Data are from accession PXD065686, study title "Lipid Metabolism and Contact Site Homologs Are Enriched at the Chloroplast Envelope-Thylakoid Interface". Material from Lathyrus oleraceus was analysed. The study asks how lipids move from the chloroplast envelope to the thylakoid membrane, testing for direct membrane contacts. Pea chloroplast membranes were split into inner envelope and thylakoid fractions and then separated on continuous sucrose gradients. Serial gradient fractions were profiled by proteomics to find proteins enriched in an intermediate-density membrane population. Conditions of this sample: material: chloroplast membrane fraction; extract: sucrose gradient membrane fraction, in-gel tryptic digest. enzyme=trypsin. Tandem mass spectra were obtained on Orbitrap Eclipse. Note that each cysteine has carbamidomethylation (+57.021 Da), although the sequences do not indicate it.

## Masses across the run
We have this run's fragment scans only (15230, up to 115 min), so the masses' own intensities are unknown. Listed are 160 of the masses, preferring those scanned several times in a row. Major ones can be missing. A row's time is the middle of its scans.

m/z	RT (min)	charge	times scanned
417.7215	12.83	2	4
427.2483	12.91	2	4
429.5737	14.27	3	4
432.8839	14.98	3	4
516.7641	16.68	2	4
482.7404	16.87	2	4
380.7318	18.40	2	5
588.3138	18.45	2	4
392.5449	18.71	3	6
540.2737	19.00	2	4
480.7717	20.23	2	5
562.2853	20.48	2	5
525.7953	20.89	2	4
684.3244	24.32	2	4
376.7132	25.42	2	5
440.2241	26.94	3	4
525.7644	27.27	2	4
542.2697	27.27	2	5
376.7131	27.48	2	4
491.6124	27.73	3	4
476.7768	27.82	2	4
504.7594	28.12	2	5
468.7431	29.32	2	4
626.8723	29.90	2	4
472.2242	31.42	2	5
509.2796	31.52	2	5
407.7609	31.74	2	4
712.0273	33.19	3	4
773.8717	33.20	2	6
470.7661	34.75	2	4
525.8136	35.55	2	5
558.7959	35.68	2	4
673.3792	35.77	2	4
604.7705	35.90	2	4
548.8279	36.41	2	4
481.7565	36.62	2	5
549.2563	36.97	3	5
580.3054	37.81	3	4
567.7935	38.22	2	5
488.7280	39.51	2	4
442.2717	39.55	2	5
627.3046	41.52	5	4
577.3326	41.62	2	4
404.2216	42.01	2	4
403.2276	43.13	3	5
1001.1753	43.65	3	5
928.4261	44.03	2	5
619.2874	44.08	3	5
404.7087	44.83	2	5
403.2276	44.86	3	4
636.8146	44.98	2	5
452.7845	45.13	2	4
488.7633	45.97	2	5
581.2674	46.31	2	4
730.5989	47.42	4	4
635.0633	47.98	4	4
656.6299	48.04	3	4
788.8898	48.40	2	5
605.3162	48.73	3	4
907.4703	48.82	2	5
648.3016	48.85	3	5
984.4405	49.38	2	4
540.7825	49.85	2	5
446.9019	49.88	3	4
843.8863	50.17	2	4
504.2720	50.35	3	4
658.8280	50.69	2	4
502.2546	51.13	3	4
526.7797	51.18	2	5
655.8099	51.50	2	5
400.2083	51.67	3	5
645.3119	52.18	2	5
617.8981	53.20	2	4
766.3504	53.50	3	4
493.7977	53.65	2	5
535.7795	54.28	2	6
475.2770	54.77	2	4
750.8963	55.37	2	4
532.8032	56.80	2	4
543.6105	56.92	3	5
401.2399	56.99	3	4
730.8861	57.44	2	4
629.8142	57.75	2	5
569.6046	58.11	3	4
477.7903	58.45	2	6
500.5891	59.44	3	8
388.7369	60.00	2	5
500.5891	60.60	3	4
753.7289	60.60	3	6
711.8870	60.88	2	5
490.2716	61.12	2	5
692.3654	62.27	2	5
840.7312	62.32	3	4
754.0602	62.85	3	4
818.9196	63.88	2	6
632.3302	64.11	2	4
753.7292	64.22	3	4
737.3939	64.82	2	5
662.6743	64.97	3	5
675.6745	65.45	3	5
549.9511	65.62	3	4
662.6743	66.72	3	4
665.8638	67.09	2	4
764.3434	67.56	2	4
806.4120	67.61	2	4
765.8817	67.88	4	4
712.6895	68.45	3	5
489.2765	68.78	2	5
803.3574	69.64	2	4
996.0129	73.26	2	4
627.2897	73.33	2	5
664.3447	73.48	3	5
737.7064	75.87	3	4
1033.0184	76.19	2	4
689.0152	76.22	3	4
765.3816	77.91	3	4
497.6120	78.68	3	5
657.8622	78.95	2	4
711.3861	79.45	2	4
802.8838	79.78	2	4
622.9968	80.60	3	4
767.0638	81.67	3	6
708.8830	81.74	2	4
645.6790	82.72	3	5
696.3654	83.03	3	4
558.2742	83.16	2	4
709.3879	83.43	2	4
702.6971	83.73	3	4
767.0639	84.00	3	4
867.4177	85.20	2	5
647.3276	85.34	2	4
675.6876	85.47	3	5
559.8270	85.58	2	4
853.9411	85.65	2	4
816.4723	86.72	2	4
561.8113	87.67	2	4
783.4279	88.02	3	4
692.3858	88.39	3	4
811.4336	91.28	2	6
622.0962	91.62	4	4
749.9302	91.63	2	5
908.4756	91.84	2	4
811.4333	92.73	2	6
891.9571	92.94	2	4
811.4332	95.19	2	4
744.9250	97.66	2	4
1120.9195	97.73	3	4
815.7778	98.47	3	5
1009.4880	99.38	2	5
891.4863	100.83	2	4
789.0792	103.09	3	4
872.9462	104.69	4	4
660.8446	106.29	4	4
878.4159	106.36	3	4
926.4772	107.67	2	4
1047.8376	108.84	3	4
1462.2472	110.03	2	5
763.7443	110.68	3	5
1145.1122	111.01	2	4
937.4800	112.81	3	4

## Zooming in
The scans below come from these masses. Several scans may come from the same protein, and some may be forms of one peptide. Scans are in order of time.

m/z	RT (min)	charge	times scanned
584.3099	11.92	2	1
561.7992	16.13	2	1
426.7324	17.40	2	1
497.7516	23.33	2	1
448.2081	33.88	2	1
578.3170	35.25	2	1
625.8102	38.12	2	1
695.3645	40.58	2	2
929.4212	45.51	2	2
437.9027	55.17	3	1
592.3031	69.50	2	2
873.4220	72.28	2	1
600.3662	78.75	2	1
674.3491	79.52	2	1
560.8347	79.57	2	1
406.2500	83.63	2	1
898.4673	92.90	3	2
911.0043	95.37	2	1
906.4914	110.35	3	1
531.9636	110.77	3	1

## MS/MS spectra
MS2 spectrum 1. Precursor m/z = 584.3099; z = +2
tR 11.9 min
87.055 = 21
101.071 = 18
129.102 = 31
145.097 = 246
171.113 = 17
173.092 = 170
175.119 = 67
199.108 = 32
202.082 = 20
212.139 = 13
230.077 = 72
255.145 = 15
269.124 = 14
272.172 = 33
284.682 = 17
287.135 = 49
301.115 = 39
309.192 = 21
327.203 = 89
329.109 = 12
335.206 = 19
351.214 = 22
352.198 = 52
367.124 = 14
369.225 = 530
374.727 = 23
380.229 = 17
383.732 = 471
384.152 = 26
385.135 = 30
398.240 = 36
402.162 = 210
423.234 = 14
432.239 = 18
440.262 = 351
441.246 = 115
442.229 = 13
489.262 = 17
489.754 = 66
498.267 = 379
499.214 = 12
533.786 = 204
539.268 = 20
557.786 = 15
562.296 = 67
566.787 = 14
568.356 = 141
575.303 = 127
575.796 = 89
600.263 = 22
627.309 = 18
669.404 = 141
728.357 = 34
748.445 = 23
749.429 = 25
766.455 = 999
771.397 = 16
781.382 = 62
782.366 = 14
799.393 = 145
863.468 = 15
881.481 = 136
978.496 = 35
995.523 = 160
Candidate: TANDPTKAPPR
Conf.: high, 99%
Close rivals: nothing close
Protein: Tic21 (Q09S70)
Annotation: imm. N (87.055) | a2 (145.097) | internal-PT-CO (171.113) | b2 (173.092) | y1 (175.119) | internal-PT (199.108) | internal-ND-CO (202.082) | internal-ND (230.077) | y2-NH3 (255.145) | b3-H2O (269.124) | y2 (272.172) | y5^2+ (284.682) | b3 (287.135) | internal-AND (301.115) | internal-PTK-H2O (309.192) | internal-PTK (327.203) | y6^2+ (335.206) | y3-H2O (351.214) | y3-NH3 (352.198) | y3 (369.225) | y7-H2O^2+ (374.727) | y7^2+ (383.732) | b4-H2O (384.152) | b4-NH3 (385.135) | internal-PTKA (398.240) | b4 (402.162) | y4-NH3 (423.234) | y8-H2O^2+ (432.239) | y4 (440.262) | y8^2+ (441.246) | internal-DPTK (442.229) | y9-H2O^2+ (489.262) | y9-NH3^2+ (489.754) | y9^2+ (498.267) | b5 (499.214) | y10^2+ (533.786) | y5 (568.356) | parent-H2O^2+ (575.303) | parent-NH3^2+ (575.796) | b6 (600.263) | y6 (669.404) | b7 (728.357) | y7-H2O (748.445) | y7-NH3 (749.429) | y7 (766.455) | a8 (771.397) | b8-H2O (781.382) | b8-NH3 (782.366) | b8 (799.393) | y8-H2O (863.468) | y8 (881.481) | y9-NH3 (978.496) | y9 (995.523)

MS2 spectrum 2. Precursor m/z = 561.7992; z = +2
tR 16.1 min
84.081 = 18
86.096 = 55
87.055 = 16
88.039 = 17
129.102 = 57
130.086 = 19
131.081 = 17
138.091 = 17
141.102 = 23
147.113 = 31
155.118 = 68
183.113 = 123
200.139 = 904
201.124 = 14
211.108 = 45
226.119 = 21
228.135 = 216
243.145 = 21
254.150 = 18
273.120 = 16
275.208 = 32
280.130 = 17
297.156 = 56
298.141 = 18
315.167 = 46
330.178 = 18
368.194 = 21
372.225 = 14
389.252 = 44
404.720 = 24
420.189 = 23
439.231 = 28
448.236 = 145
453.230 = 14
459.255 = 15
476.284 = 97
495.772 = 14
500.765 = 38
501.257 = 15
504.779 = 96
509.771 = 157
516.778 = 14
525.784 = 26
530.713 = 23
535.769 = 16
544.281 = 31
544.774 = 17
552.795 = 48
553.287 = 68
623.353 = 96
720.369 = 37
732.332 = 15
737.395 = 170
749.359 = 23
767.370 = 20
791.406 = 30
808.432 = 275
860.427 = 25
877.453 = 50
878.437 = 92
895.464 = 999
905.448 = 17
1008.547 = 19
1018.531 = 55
Candidate: NLSANFSNKK
Conf.: high, 99%
Close rivals: nothing close
Protein: AT1G65230-like protein (KIW84_033412, A0A9D4XWK2)
Annotation: imm. K-NH3 (84.081) | imm. L/I (86.096) | a1 (87.055) | y1-H2O (129.102) | y1-NH3 (130.086) | y1 (147.113) | internal-LS-H2O (183.113) | a2 (200.139) | internal-LS (201.124) | b2-NH3 (211.108) | b2 (228.135) | internal-NK (243.145) | internal-SAN (273.120) | y2 (275.208) | b3-H2O (297.156) | b3-NH3 (298.141) | b3 (315.167) | internal-SNK (330.178) | b4-H2O (368.194) | y3-NH3 (372.225) | y3 (389.252) | y7^2+ (404.720) | internal-SANF (420.189) | y8-H2O^2+ (439.231) | y8^2+ (448.236) | y4-NH3 (459.255) | y4 (476.284) | y9-H2O^2+ (495.772) | y9^2+ (504.779) | parent-H2O^2+ (552.795) | parent-NH3^2+ (553.287) | y5 (623.353) | y6-NH3 (720.369) | y6 (737.395) | y7-NH3 (791.406) | y7 (808.432) | y8-H2O (877.453) | y8-NH3 (878.437) | y8 (895.464) | y9 (1008.547)

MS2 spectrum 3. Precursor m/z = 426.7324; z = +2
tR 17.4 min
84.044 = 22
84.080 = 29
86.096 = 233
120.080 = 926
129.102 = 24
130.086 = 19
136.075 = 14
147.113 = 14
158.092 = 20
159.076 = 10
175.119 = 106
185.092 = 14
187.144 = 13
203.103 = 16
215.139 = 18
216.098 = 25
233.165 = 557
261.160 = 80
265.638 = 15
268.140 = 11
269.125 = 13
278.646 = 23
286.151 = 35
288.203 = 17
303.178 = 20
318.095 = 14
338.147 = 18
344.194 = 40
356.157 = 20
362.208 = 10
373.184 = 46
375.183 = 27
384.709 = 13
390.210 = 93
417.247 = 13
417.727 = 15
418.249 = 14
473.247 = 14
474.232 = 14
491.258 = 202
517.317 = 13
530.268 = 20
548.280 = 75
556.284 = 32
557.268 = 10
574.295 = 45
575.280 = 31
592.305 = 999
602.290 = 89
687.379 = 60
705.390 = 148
Candidate: FLTTSQR
Conf.: high, 99%
Close rivals: nothing close
Protein: Uncharacterized protein (KIW84_020459, A0A9D4Y549)
Annotation: imm. Q-NH3 (84.044) | imm. L/I (86.096) | imm. F (120.080) | y1-NH3 (158.092) | y1 (175.119) | internal-TT-H2O (185.092) | internal-LT-CO (187.144) | internal-TT (203.103) | internal-LT (215.139) | internal-SQ (216.098) | a2 (233.165) | b2 (261.160) | y2-NH3 (286.151) | y2 (303.178) | b3-H2O (344.194) | b3 (362.208) | y3-NH3 (373.184) | y3 (390.210) | parent-H2O^2+ (417.727) | y4-H2O (473.247) | y4-NH3 (474.232) | y4 (491.258) | y5-H2O (574.295) | y5-NH3 (575.280) | y5 (592.305) | y6-H2O (687.379) | y6 (705.390)

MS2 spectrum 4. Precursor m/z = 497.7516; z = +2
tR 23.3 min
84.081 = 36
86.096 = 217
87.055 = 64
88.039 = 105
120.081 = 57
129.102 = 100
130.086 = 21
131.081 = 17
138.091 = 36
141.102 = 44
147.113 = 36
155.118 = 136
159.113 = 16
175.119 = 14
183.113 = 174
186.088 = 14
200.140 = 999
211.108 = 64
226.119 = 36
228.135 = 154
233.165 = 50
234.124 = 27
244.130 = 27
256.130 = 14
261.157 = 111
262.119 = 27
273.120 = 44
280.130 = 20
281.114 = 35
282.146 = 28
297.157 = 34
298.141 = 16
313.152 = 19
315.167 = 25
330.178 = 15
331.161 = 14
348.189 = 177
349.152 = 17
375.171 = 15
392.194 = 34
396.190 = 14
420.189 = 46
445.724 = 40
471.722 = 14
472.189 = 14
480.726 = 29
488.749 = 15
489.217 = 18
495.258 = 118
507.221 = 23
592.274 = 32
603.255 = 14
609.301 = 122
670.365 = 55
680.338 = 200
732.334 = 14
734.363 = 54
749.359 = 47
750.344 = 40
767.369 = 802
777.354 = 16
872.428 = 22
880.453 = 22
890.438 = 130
Relative to scan 2, the neutral mass is about 128.10 Da lighter. Shared peaks include that scan's b2, b3 and y1. Moved by the same mass: scan 2's y3 to 261.157 (y2 here), y4 to 348.189 (y3 here), y5 to 495.258 (y4 here), y6 to 609.301 (y5 here), y7 to 680.338 (y6 here).
Candidate: NLSANFSNK
Conf.: high, 99%
Close rivals: nothing close
Protein: AT1G65230-like protein (KIW84_033412, A0A9D4XWK2)
Annotation: imm. K-NH3 (84.081) | imm. L/I (86.096) | a1 (87.055) | imm. F (120.081) | y1-H2O (129.102) | y1-NH3 (130.086) | y1 (147.113) | internal-AN (186.088) | a2 (200.140) | b2-NH3 (211.108) | b2 (228.135) | internal-NF-CO (234.124) | y2-NH3 (244.130) | y2 (261.157) | internal-NF (262.119) | internal-SAN (273.120) | b3-H2O (297.157) | b3-NH3 (298.141) | b3 (315.167) | y3-H2O (330.178) | y3-NH3 (331.161) | y3 (348.189) | internal-NFS (349.152) | internal-SANF (420.189) | parent-H2O^2+ (488.749) | y4 (495.258) | y5-NH3 (592.274) | y5 (609.301) | y6 (680.338) | y7-H2O (749.359) | y7-NH3 (750.344) | y7 (767.369) | y8 (880.453)

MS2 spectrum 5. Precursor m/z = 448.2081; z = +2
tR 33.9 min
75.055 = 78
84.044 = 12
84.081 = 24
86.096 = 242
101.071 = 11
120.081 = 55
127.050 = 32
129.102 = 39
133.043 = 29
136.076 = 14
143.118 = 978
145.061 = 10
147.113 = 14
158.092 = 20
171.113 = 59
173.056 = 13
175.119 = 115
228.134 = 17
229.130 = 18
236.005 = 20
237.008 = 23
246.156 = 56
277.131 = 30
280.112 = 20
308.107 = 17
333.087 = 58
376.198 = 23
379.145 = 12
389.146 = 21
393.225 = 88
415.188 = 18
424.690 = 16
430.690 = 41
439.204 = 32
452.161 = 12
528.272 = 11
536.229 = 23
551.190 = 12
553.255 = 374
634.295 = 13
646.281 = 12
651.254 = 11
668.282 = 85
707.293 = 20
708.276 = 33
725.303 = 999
Candidate: GIGDCFAR
Conf.: high, 99%
Close rivals: nothing close
Protein: a variant or close relative of ADP/ATP translocase (KIW84_055775, A0A9D5AIV8)
Annotation: imm. L/I (86.096) | imm. F (120.081) | imm. C(cam) (133.043) | a2 (143.118) | internal-GD-CO (145.061) | y1-NH3 (158.092) | b2 (171.113) | internal-GD (173.056) | y1 (175.119) | b3 (228.134) | y2-NH3 (229.130) | y2 (246.156) | y4^2+ (277.131) | internal-CF-CO (280.112) | internal-CF (308.107) | internal-GDC (333.087) | y3-NH3 (376.198) | internal-CFA (379.145) | y3 (393.225) | parent-H2O^2+ (439.204) | y4-NH3 (536.229) | y4 (553.255) | y5-NH3 (651.254) | y5 (668.282) | y6-H2O (707.293) | y6-NH3 (708.276) | y6 (725.303)

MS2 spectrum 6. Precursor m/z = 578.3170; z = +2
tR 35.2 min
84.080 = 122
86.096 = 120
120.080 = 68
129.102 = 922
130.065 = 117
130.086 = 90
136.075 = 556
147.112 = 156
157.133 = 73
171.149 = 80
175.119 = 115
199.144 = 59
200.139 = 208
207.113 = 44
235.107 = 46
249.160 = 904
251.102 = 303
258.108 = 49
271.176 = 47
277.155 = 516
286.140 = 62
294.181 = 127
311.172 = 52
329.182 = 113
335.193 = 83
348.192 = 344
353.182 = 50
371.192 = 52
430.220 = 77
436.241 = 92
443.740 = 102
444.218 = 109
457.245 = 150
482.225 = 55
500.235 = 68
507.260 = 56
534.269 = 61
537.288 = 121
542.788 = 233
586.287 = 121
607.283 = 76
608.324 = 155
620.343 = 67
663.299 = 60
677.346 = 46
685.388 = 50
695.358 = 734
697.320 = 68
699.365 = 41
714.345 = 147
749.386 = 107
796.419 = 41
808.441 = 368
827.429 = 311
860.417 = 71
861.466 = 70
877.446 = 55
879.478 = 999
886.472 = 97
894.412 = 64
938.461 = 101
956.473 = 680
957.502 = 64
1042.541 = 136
Candidate: LYAISATTTSK
Conf.: high, 99%
Close rivals: nothing close
Protein: RNA helicase (KIW84_030752, A0A9D4XTH6)
Annotation: imm. K-NH3 (84.080) | imm. L/I (86.096) | y1-H2O (129.102) | y1-NH3 (130.086) | imm. Y (136.075) | y1 (147.112) | internal-YA-CO (207.113) | internal-YA (235.107) | a2 (249.160) | b2 (277.155) | y3 (335.193) | b3 (348.192) | y4 (436.241) | y5 (537.288) | y6 (608.324) | y7-H2O (677.346) | y7 (695.358) | y8 (808.441) | y9-H2O (861.466) | y9 (879.478) | y10 (1042.541)
Looks chimeric with: AKELQEYFK, charge 2, m/z 578.31; its peaks: b2 (200.139) | y2 (294.181) | b3 (329.182) | y3 (457.245) | y4 (586.287) | b6 (699.365) | y5 (714.345) | y6 (827.429) | y7 (956.473)

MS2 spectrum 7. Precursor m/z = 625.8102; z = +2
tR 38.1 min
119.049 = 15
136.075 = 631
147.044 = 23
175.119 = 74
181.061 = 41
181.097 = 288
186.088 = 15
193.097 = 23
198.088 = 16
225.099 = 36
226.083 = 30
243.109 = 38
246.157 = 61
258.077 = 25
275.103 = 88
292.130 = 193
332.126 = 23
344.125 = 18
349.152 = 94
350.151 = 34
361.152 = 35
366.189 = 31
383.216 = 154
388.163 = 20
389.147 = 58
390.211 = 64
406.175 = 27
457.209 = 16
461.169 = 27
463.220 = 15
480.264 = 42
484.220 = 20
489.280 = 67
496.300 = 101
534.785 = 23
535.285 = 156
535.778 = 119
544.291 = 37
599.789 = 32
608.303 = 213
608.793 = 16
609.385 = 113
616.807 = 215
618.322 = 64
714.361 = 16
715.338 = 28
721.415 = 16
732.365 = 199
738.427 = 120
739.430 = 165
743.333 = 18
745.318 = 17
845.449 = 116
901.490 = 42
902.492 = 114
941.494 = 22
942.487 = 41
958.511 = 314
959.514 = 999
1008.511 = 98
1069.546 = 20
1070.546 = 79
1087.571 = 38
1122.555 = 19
Candidate: QNYLNEVSQR
Conf.: high, 99%
Close rivals: nothing close
Protein: Uncharacterized protein (KIW84_020459, A0A9D4Y549)
Annotation: imm. Y (136.075) | y1 (175.119) | b2-H2O (225.099) | b2-NH3 (226.083) | b2 (243.109) | b3-H2O (388.163) | b3-NH3 (389.147) | y3 (390.211) | b3 (406.175) | y4 (489.280) | parent-H2O^2+ (616.807) | y5 (618.322) | y6-H2O (714.361) | y6-NH3 (715.338) | y6 (732.365) | b6-NH3 (745.318) | y7 (845.449) | y8 (1008.511) | y9 (1122.555)
Looks chimeric with: YQGYELIHAR, charge 2, m/z 625.32; its peaks: y2 (246.157) | b2 (292.130) | b3 (349.152) | y3 (383.216) | y4 (496.300) | y5 (609.385) | y6 (738.427) | y7 (901.490) | y8 (958.511)

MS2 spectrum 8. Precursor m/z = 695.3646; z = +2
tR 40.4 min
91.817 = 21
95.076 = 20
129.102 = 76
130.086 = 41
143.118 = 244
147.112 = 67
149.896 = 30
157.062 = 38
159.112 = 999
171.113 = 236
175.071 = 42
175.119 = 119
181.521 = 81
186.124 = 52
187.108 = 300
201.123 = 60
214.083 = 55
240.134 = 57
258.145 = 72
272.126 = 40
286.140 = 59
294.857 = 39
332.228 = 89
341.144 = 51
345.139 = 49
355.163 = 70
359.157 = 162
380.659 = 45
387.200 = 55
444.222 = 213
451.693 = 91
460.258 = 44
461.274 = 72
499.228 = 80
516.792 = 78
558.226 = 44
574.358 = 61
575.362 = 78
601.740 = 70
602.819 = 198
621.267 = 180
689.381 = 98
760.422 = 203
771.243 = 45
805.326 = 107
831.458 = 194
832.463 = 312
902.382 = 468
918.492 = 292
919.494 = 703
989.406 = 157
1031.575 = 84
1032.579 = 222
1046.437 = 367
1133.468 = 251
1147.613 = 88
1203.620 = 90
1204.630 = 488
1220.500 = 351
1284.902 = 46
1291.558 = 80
Candidate: SVGDLSAADLEGKK
Conf.: high, 99%
Close rivals: nothing close
Protein: Phosphoglycerate kinase (KIW84_010283, A0A9D5B9J8)
Annotation: y1-H2O (129.102) | y1-NH3 (130.086) | y1 (147.112) | a2 (159.112) | b2 (187.108) | internal-VGD (272.126) | internal-GDL (286.140) | y3 (332.228) | b4-H2O (341.144) | internal-SAAD (345.139) | b4 (359.157) | y4 (461.274) | y5 (574.358) | y6 (689.381) | y7 (760.422) | y8 (831.458) | y9 (918.492) | y10 (1031.575) | y12 (1203.620)

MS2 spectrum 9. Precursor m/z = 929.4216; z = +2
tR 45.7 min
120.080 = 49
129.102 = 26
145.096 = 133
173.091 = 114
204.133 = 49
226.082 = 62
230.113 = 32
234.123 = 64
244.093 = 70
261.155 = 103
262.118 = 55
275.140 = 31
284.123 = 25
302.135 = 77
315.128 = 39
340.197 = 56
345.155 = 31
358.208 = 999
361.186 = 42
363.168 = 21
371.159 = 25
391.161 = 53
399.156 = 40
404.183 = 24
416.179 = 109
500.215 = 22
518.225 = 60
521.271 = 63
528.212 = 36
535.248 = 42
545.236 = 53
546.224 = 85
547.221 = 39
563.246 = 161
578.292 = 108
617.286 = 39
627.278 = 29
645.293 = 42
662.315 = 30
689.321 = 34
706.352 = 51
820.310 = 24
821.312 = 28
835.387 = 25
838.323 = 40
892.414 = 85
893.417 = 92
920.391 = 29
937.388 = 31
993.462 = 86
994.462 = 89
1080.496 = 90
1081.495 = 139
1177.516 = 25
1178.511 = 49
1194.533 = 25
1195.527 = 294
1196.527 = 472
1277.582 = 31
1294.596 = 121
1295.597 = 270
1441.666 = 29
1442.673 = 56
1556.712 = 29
Candidate: none found

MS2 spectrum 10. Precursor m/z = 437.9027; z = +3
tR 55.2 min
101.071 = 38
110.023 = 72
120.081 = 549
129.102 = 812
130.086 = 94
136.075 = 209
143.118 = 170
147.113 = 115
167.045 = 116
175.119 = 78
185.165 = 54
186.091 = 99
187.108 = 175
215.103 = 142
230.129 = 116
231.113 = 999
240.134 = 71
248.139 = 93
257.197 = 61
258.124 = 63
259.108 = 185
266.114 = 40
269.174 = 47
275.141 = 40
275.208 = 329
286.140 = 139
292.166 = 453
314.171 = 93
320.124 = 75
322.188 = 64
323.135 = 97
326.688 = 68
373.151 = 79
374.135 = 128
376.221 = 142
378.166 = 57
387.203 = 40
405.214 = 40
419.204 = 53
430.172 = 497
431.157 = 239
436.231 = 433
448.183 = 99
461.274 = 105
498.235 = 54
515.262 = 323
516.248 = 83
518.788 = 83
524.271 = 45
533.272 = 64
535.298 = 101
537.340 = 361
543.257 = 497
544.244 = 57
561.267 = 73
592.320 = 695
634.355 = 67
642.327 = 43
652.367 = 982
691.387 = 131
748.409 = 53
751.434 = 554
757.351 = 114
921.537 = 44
Candidate: QFDGLVDVYKK
Conf.: high, 99%
Close rivals: nothing close
Protein: ADP/ATP translocase (KIW84_055775, A0A9D5AIV8) (or a close relative)
Annotation: a1 (101.071) | imm. F (120.081) | y1-H2O (129.102) | y1-NH3 (130.086) | imm. Y (136.075) | y1 (147.113) | internal-VD-CO (187.108) | internal-VD (215.103) | a2 (248.139) | y2-H2O (257.197) | b2-H2O (258.124) | b2-NH3 (259.108) | y4^2+ (269.174) | y2 (275.208) | internal-DGL (286.140) | internal-YK (292.166) | internal-VDV (314.171) | internal-FDG (320.124) | y5^2+ (326.688) | b3-H2O (373.151) | b3-NH3 (374.135) | y6^2+ (376.221) | internal-DVY (378.166) | b4-H2O (430.172) | b4-NH3 (431.157) | b4 (448.183) | y8^2+ (461.274) | y9^2+ (518.788) | a5 (533.272) | y4 (537.340) | b5-H2O (543.257) | b5-NH3 (544.244) | b5 (561.267) | y10^2+ (592.320) | y5-H2O (634.355) | b6-H2O (642.327) | y5 (652.367) | y6 (751.434) | b7-H2O (757.351) | y8 (921.537)

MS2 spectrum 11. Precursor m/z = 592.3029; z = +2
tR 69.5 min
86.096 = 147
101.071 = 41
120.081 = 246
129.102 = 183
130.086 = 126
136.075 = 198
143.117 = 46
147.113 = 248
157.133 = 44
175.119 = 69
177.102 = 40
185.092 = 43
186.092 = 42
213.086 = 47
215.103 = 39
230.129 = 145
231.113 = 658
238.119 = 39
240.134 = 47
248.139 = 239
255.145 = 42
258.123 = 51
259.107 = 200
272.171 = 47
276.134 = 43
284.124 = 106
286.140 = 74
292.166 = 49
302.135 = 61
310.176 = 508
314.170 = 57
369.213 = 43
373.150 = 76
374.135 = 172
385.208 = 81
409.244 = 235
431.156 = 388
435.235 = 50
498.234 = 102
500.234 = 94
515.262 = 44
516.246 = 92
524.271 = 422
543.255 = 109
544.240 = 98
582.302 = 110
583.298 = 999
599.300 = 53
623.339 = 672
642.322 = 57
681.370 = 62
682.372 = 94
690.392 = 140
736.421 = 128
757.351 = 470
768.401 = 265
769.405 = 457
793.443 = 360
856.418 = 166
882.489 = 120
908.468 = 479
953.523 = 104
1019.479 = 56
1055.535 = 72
Compared with scan 10, this peptide measures about 128.10 Da lighter. Shared peaks include that scan's y1. Moved by the same mass: that scan's y4 to 409.244 (y3 here), y5 to 524.271 (y4 here), y6 to 623.339 (y5 here), y8 to 793.443 (y7 here).
Candidate: QFDGLVDVYK
Conf.: high, 99%
Close rivals: nothing close
Protein: ADP/ATP translocase (KIW84_055775, A0A9D5AIV8) (or a close relative)
Annotation: imm. L/I (86.096) | a1 (101.071) | imm. F (120.081) | y1-H2O (129.102) | y1-NH3 (130.086) | imm. Y (136.075) | y1 (147.113) | internal-VD (215.103) | a2 (248.139) | b2-H2O (258.123) | b2-NH3 (259.107) | b2 (276.134) | internal-DGL (286.140) | y2-H2O (292.166) | y2 (310.176) | internal-VDV (314.170) | b3-H2O (373.150) | b3-NH3 (374.135) | internal-DGLV (385.208) | y3 (409.244) | b4-NH3 (431.156) | y4 (524.271) | b5-H2O (543.255) | b5-NH3 (544.240) | parent-H2O^2+ (583.298) | y5 (623.339) | b6-H2O (642.322) | y6 (736.421) | b7-H2O (757.351) | y7 (793.443) | b8-H2O (856.418) | y8 (908.468) | b9-H2O (1019.479) | y9 (1055.535)

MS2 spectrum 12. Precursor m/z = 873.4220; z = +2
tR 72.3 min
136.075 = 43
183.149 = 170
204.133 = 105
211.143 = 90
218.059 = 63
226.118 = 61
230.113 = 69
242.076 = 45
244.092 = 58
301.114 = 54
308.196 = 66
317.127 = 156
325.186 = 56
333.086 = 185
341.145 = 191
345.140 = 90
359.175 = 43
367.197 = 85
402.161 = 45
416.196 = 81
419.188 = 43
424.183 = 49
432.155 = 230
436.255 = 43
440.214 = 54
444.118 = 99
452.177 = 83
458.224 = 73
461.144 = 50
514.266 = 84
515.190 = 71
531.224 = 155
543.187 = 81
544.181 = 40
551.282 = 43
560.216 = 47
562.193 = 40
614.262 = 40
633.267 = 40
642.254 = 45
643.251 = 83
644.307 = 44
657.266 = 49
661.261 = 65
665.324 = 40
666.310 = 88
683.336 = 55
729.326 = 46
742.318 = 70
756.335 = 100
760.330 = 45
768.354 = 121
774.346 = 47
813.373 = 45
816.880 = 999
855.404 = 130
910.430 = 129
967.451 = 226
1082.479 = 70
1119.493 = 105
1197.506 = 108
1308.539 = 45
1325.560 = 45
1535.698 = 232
Candidate: LPPLQDDGPPSDFYGK
Conf.: high, 99%
Close rivals: nothing close
Protein: RNA helicase (KIW84_030752, A0A9D4XTH6)
Annotation: imm. Y (136.075) | a2 (183.149) | y2 (204.133) | b2 (211.143) | internal-QD (244.092) | b3 (308.196) | y3 (367.197) | internal-PPLQ (436.255) | y4 (514.266) | internal-PPLQD (551.282) | internal-PPLQDD (666.310) | y14^2+ (768.354) | y7 (813.373) | y15^2+ (816.880) | y8 (910.430) | y9 (967.451) | y10 (1082.479) | y11 (1197.506) | y12-NH3 (1308.539) | y12 (1325.560) | y14 (1535.698)

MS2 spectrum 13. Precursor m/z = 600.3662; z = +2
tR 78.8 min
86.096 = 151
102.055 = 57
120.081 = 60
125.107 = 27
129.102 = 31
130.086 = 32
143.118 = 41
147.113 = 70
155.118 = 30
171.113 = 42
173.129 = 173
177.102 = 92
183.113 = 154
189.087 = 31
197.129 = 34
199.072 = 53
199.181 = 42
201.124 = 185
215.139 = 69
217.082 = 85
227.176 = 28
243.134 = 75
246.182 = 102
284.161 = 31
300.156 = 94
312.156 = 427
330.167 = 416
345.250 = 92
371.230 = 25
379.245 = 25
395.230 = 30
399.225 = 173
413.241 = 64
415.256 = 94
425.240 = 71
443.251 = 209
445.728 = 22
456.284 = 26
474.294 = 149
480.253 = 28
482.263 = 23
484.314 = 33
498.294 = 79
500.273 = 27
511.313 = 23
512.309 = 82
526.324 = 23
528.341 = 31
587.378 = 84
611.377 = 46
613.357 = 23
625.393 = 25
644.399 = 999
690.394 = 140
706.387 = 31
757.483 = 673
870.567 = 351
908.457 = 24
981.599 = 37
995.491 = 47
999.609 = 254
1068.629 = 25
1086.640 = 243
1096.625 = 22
Candidate: LSELIGIEVVK
Conf.: high, 99%
Close rivals: nothing close
Protein: Phosphoglycerate kinase (KIW84_010283, A0A9D5B9J8)
Annotation: imm. L/I (86.096) | imm. E (102.055) | y1-H2O (129.102) | y1-NH3 (130.086) | internal-IG-CO (143.118) | y1 (147.113) | internal-IG (171.113) | a2 (173.129) | b2-H2O (183.113) | internal-SE-CO (189.087) | internal-SE-H2O (199.072) | internal-LI-CO (199.181) | b2 (201.124) | internal-EL-CO (215.139) | internal-SE (217.082) | internal-LI (227.176) | internal-EL (243.134) | y2 (246.182) | internal-GIE (300.156) | b3-H2O (312.156) | b3 (330.167) | y3 (345.250) | y7^2+ (379.245) | internal-GIEV (399.225) | internal-ELIG (413.241) | a4 (415.256) | b4-H2O (425.240) | b4 (443.251) | y4-H2O (456.284) | y4 (474.294) | y5 (587.378) | b6 (613.357) | y6 (644.399) | y7 (757.483) | y8 (870.567) | y9-H2O (981.599) | y9 (999.609) | y10-H2O (1068.629) | y10 (1086.640)

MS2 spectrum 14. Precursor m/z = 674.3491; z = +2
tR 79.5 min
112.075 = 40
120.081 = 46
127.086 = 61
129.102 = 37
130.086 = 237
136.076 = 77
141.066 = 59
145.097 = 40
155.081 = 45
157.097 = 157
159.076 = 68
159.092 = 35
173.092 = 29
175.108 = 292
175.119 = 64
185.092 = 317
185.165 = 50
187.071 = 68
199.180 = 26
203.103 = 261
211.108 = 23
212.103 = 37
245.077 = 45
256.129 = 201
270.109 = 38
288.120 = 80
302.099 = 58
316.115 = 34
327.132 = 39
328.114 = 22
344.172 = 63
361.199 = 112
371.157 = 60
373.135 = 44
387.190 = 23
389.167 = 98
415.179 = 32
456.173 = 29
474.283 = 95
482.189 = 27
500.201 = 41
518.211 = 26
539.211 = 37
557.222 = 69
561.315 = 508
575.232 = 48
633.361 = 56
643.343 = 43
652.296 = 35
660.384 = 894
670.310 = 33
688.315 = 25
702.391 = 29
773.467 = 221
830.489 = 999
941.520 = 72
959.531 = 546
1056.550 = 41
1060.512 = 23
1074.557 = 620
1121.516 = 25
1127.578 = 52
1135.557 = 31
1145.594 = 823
Candidate: TTADEGIVSLWR
Conf.: high, 99%
Close rivals: nothing close
Protein: a variant or close relative of ADP/ATP translocase (KIW84_055775, A0A9D5AIV8)
Annotation: internal-TA-CO (145.097) | internal-TA-H2O (155.081) | internal-AD-CO (159.076) | imm. W (159.092) | internal-TA (173.092) | a2 (175.108) | y1 (175.119) | b2-H2O (185.092) | internal-AD (187.071) | b2 (203.103) | internal-DE (245.077) | b3-H2O (256.129) | internal-TAD-H2O (270.109) | internal-TAD (288.120) | internal-DEG (302.099) | internal-ADE (316.115) | y2-NH3 (344.172) | y2 (361.199) | b4-H2O (371.157) | internal-ADEG (373.135) | b4 (389.167) | y3 (474.283) | b5-H2O (500.201) | b5 (518.211) | b6-H2O (557.222) | y4 (561.315) | b6 (575.232) | y5 (660.384) | b7-H2O (670.310) | b7 (688.315) | y6 (773.467) | y7 (830.489) | y8-H2O (941.520) | y8 (959.531) | y9-H2O (1056.550) | y9 (1074.557) | y10-H2O (1127.578) | y10 (1145.594)

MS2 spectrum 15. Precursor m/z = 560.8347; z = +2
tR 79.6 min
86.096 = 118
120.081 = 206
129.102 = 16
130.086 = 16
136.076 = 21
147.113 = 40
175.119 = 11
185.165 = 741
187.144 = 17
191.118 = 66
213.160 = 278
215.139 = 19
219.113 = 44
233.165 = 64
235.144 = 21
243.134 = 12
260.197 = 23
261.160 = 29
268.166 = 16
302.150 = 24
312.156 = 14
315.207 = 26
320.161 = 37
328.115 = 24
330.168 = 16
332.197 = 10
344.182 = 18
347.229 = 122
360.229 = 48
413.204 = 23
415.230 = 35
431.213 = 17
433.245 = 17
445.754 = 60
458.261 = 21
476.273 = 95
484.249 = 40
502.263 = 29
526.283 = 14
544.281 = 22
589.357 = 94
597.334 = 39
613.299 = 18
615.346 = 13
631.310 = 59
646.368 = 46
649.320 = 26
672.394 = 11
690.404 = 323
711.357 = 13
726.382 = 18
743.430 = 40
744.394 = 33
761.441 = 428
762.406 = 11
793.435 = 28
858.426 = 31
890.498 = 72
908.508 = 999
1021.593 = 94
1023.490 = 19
Candidate: VLFATLESIK
Conf.: high, 99%
Close rivals: nothing close
Protein: AT1G65230-like protein (KIW84_033412, A0A9D4XWK2)
Annotation: imm. L/I (86.096) | imm. F (120.081) | y1-H2O (129.102) | y1-NH3 (130.086) | y1 (147.113) | a2 (185.165) | internal-TL-CO (187.144) | internal-FA-CO (191.118) | b2 (213.160) | internal-TL (215.139) | internal-FA (219.113) | internal-LF-CO (233.165) | internal-LE (243.134) | y2 (260.197) | internal-LF (261.160) | internal-FAT-H2O (302.150) | internal-LES-H2O (312.156) | internal-FAT (320.161) | internal-LES (330.168) | internal-LFA (332.197) | internal-TLE (344.182) | y3 (347.229) | b3 (360.229) | internal-TLES (431.213) | internal-LFAT (433.245) | y8-H2O^2+ (445.754) | y4-H2O (458.261) | y4 (476.273) | y5 (589.357) | y6-H2O (672.394) | y6 (690.404) | y7-H2O (743.430) | y7 (761.441) | y8-H2O (890.498) | y8 (908.508) | y9 (1021.593)

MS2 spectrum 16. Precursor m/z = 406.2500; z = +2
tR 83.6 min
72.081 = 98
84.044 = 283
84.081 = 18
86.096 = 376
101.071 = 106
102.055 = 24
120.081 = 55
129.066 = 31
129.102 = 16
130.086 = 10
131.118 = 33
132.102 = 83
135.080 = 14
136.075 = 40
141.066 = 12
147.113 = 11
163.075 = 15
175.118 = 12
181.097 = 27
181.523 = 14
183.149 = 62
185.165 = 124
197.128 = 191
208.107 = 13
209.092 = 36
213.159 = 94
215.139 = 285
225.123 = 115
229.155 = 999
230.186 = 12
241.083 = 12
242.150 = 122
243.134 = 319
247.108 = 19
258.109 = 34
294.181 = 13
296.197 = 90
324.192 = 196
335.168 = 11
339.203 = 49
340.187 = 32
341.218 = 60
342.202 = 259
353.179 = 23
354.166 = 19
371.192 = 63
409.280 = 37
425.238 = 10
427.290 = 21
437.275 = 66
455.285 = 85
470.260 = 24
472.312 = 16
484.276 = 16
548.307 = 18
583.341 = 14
Candidate: ELVLQPL
Conf.: high, 99%
Close rivals: nothing close
Protein: Beta-glucosidase-like sfr2 (KIW84_040807, A0A9D4X830)
Annotation: imm. V (72.081) | imm. E-H2O (84.044) | imm. L/I (86.096) | imm. Q (101.071) | a1 (102.055) | y1 (132.102) | internal-LV-CO (185.165) | internal-LV (213.159) | a2 (215.139) | b2-H2O (225.123) | y2 (229.155) | internal-LQ (242.150) | b2 (243.134) | b3-H2O (324.192) | y3-H2O (339.203) | y3-NH3 (340.187) | internal-VLQ (341.218) | b3 (342.202) | a4 (427.290) | b4-H2O (437.275) | b4 (455.285) | b5 (583.341)

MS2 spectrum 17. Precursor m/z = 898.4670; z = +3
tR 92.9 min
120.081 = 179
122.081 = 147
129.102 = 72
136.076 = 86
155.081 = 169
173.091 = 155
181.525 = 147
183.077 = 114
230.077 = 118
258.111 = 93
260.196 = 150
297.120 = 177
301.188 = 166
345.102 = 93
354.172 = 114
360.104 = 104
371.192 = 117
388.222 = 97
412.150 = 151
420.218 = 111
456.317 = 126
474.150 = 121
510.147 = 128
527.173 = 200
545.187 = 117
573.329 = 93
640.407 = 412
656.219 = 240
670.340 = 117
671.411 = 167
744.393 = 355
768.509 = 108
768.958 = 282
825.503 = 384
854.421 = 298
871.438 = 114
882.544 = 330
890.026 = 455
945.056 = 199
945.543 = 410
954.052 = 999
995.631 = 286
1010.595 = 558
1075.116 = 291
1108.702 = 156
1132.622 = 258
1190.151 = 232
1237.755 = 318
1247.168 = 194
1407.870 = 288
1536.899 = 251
Candidate: EANDDEIQELEGIELLNKPSPVLK
Conf.: high, 99%
Close rivals: nothing close
Protein: S1 motif domain-containing protein (KIW84_065128, A0A9D4WEK3)
Annotation: y1-H2O (129.102) | a2 (173.091) | b2-H2O (183.077) | internal-ND (230.077) | internal-QE (258.111) | y2 (260.196) | b3-H2O (297.120) | internal-DDE (360.104) | internal-EIQ (371.192) | b4-H2O (412.150) | y4 (456.317) | internal-NDDE (474.150) | b5-H2O (527.173) | b5 (545.187) | y6 (640.407) | b6-H2O (656.219) | y7 (768.509) | y14^2+ (768.958) | y15^2+ (825.503) | y8 (882.544) | y16^2+ (890.026) | y17-H2O^2+ (945.056) | y17-NH3^2+ (945.543) | y17^2+ (954.052) | y9 (995.631) | y18^2+ (1010.595) | y19^2+ (1075.116) | y10 (1108.702) | y20^2+ (1132.622) | y21^2+ (1190.151) | y11 (1237.755) | y22^2+ (1247.168) | y13 (1407.870) | y14 (1536.899)

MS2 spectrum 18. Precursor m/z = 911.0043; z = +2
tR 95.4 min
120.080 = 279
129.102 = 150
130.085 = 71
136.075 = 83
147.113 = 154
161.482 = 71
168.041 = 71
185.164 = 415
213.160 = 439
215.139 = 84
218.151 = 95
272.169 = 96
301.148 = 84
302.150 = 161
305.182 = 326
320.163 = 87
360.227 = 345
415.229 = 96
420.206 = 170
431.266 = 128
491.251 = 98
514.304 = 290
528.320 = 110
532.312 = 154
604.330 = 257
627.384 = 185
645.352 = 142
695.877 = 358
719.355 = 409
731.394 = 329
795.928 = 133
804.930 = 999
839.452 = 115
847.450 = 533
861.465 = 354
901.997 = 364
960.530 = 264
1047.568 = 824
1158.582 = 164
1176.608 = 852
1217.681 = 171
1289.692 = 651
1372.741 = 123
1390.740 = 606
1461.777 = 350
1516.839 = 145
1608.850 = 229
Against scan 15, the neutral mass is about 700.34 Da heavier. The peaks in common include scan 15's b2, b3 and y1. Shifted by that mass: that scan's y2 to 960.530 (y9 here), y3 to 1047.568 (y10 here), y4 to 1176.608 (y11 here), y5 to 1289.692 (y12 here), y6 to 1390.740 (y13 here).
Candidate: VLFATLESIKDLADSAK
Conf.: high, 99%
Close rivals: nothing close
Protein: AT1G65230-like protein (KIW84_033412, A0A9D4XWK2)
Annotation: imm. F (120.080) | y1-H2O (129.102) | y1-NH3 (130.085) | y1 (147.113) | a2 (185.164) | b2 (213.160) | internal-TL (215.139) | y2 (218.151) | internal-FAT-H2O (302.150) | y3 (305.182) | internal-FAT (320.163) | b3 (360.227) | y8-H2O^2+ (415.229) | y4 (420.206) | b4 (431.266) | y5 (491.251) | b5-H2O (514.304) | b5 (532.312) | y6 (604.330) | b6-H2O (627.384) | y12^2+ (645.352) | y13^2+ (695.877) | y7 (719.355) | y14^2+ (731.394) | y15-H2O^2+ (795.928) | y15^2+ (804.930) | y8 (847.450) | b8 (861.465) | parent-H2O^2+ (901.997) | y9 (960.530) | y10 (1047.568) | y11 (1176.608) | b11 (1217.681) | y12 (1289.692) | y13-H2O (1372.741) | y13 (1390.740) | y14 (1461.777) | b14 (1516.839) | y15 (1608.850)

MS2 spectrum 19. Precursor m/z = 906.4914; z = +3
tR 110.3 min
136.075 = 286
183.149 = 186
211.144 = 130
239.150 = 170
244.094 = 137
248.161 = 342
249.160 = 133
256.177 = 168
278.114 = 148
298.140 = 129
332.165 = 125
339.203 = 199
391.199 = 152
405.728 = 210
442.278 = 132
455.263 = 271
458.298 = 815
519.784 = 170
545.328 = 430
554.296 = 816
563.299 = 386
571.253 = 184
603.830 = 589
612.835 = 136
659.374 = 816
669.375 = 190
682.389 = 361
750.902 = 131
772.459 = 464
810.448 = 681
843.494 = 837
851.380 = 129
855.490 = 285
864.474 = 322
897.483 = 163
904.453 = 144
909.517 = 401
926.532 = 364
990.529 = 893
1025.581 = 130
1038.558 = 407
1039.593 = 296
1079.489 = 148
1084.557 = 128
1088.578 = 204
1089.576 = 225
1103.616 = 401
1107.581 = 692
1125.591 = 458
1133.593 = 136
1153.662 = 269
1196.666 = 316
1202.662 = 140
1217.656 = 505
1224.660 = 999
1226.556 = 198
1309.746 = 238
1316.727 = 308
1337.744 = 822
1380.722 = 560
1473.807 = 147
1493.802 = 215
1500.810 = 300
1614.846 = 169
Candidate: VRPTIDQVESVLYNLM(ox)AINSPITK
Conf.: high, 99%
Close rivals: nothing close
Protein: DUF1995 domain-containing protein (KIW84_057013, A0A9D4X4Q5)
Annotation: imm. Y (136.075) | internal-PI-CO (183.149) | internal-PI (211.144) | b2-NH3 (239.150) | internal-DQ (244.094) | y2 (248.161) | b2 (256.177) | internal-YN (278.114) | internal-LM(ox)A (332.165) | internal-LYN (391.199) | b7^2+ (405.728) | b8^2+ (455.263) | y4 (458.298) | b9^2+ (519.784) | y5 (545.328) | b10-H2O^2+ (554.296) | b10^2+ (563.299) | b11-H2O^2+ (603.830) | b11^2+ (612.835) | y6 (659.374) | b12^2+ (669.375) | b6 (682.389) | b13^2+ (750.902) | y7 (772.459) | b7 (810.448) | y8 (843.494) | b15^2+ (864.474) | b8 (909.517) | y9-CH4SO (926.532) | y9 (990.529) | b9 (1038.558) | y10 (1103.616) | b10-H2O (1107.581) | b10 (1125.591) | y11-CH4SO (1153.662) | a11 (1196.666) | y11 (1217.656) | b11 (1224.660) | a12 (1309.746) | y12-CH4SO (1316.727) | b12 (1337.744) | y12 (1380.722) | y13 (1493.802) | b13 (1500.810) | b14 (1614.846)

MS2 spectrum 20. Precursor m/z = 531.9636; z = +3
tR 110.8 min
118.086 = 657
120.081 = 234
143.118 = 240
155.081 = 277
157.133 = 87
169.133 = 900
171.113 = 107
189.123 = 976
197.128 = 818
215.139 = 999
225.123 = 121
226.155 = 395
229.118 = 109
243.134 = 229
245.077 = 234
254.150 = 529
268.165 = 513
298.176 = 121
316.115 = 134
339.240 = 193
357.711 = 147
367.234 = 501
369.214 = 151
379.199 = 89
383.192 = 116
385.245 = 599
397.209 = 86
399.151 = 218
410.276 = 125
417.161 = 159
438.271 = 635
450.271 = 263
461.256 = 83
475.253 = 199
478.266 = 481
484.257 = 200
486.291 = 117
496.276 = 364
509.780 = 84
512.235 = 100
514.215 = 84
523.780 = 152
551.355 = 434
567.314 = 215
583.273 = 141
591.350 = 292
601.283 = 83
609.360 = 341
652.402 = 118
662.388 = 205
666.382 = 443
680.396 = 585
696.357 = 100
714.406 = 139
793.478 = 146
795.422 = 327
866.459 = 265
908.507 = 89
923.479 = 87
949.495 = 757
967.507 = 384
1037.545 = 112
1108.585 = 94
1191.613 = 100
Candidate: ELPGVLALDEATPVAV
Conf.: high, 99%
Close rivals: nothing close
Protein: Phosphoglycerate kinase (KIW84_010283, A0A9D5B9J8)
Annotation: y1 (118.086) | y2-H2O (171.113) | y2 (189.123) | a2 (215.139) | b2-H2O (225.123) | b2 (243.134) | internal-PGV (254.150) | internal-LPG (268.165) | internal-TPV (298.176) | internal-DEA (316.115) | y4-H2O (367.234) | a4 (369.214) | b4-H2O (379.199) | y4 (385.245) | b4 (397.209) | internal-DEAT (417.161) | internal-PGVLA (438.271) | b5-H2O (478.266) | y5 (486.291) | b5 (496.276) | internal-PGVLAL (551.355) | b6-H2O (591.350) | b6 (609.360) | a7 (652.402) | b7-H2O (662.388) | b7 (680.396) | b8 (793.478) | b9 (908.507) | y10-H2O (967.507) | b10 (1037.545) | b11 (1108.585) | b12-H2O (1191.613)

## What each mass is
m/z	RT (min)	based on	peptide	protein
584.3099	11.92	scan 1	TANDPTKAPPR	Tic21 (Q09S70)
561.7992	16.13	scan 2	NLSANFSNKK	AT1G65230-like protein (A0A9D4XWK2)
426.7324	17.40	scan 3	FLTTSQR	Uncharacterized protein (A0A9D4Y549)
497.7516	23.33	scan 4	NLSANFSNK	AT1G65230-like protein (A0A9D4XWK2)
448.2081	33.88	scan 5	GIGDCFAR	a variant or close relative of ADP/ATP translocase (A0A9D5AIV8)
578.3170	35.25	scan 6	LYAISATTTSK	RNA helicase (A0A9D4XTH6)
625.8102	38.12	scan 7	QNYLNEVSQR	Uncharacterized protein (A0A9D4Y549)
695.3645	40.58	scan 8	SVGDLSAADLEGKK	Phosphoglycerate kinase (A0A9D5B9J8)
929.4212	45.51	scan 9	unknown	-
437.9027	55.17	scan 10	QFDGLVDVYKK	ADP/ATP translocase (A0A9D5AIV8) (or a close relative)
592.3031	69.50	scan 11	QFDGLVDVYK	ADP/ATP translocase (A0A9D5AIV8) (or a close relative)
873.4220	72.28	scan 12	LPPLQDDGPPSDFYGK	RNA helicase (A0A9D4XTH6)
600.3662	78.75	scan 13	LSELIGIEVVK	Phosphoglycerate kinase (A0A9D5B9J8)
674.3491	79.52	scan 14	TTADEGIVSLWR	a variant or close relative of ADP/ATP translocase (A0A9D5AIV8)
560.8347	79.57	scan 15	VLFATLESIK	AT1G65230-like protein (A0A9D4XWK2)
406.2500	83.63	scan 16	ELVLQPL	Beta-glucosidase-like sfr2 (A0A9D4X830)
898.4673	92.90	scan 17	EANDDEIQELEGIELLNKPSPVLK	S1 motif domain-containing protein (A0A9D4WEK3)
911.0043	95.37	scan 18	VLFATLESIKDLADSAK	AT1G65230-like protein (A0A9D4XWK2)
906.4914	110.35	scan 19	VRPTIDQVESVLYNLM(ox)AINSPITK	DUF1995 domain-containing protein (A0A9D4X4Q5)
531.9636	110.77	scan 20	ELPGVLALDEATPVAV	Phosphoglycerate kinase (A0A9D5B9J8)

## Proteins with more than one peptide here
- Scans 2, 4, 15 and 18: 4 peptides of AT1G65230-like protein (KIW84_033412, A0A9D4XWK2). These scans cover residues 262-288 of its 336 residues.
- Scans 3 and 7: 2 peptides of Uncharacterized protein (KIW84_020459, A0A9D4Y549). These scans cover residues 126-132 and 138-147 of its 181 residues.
- Scans 5, 10, 11 and 14: 4 peptides of ADP/ATP translocase (KIW84_055775, A0A9D5AIV8) or of its close relatives.
- Scans 6 and 12: 2 peptides of RNA helicase (KIW84_030752, A0A9D4XTH6). These scans cover residues 340-350 and 641-656 of its 784 residues.
- Scans 8, 13 and 20: 3 peptides of Phosphoglycerate kinase (KIW84_010283, A0A9D5B9J8). These scans cover residues 80-93, 158-168 and 465-480 of its 480 residues.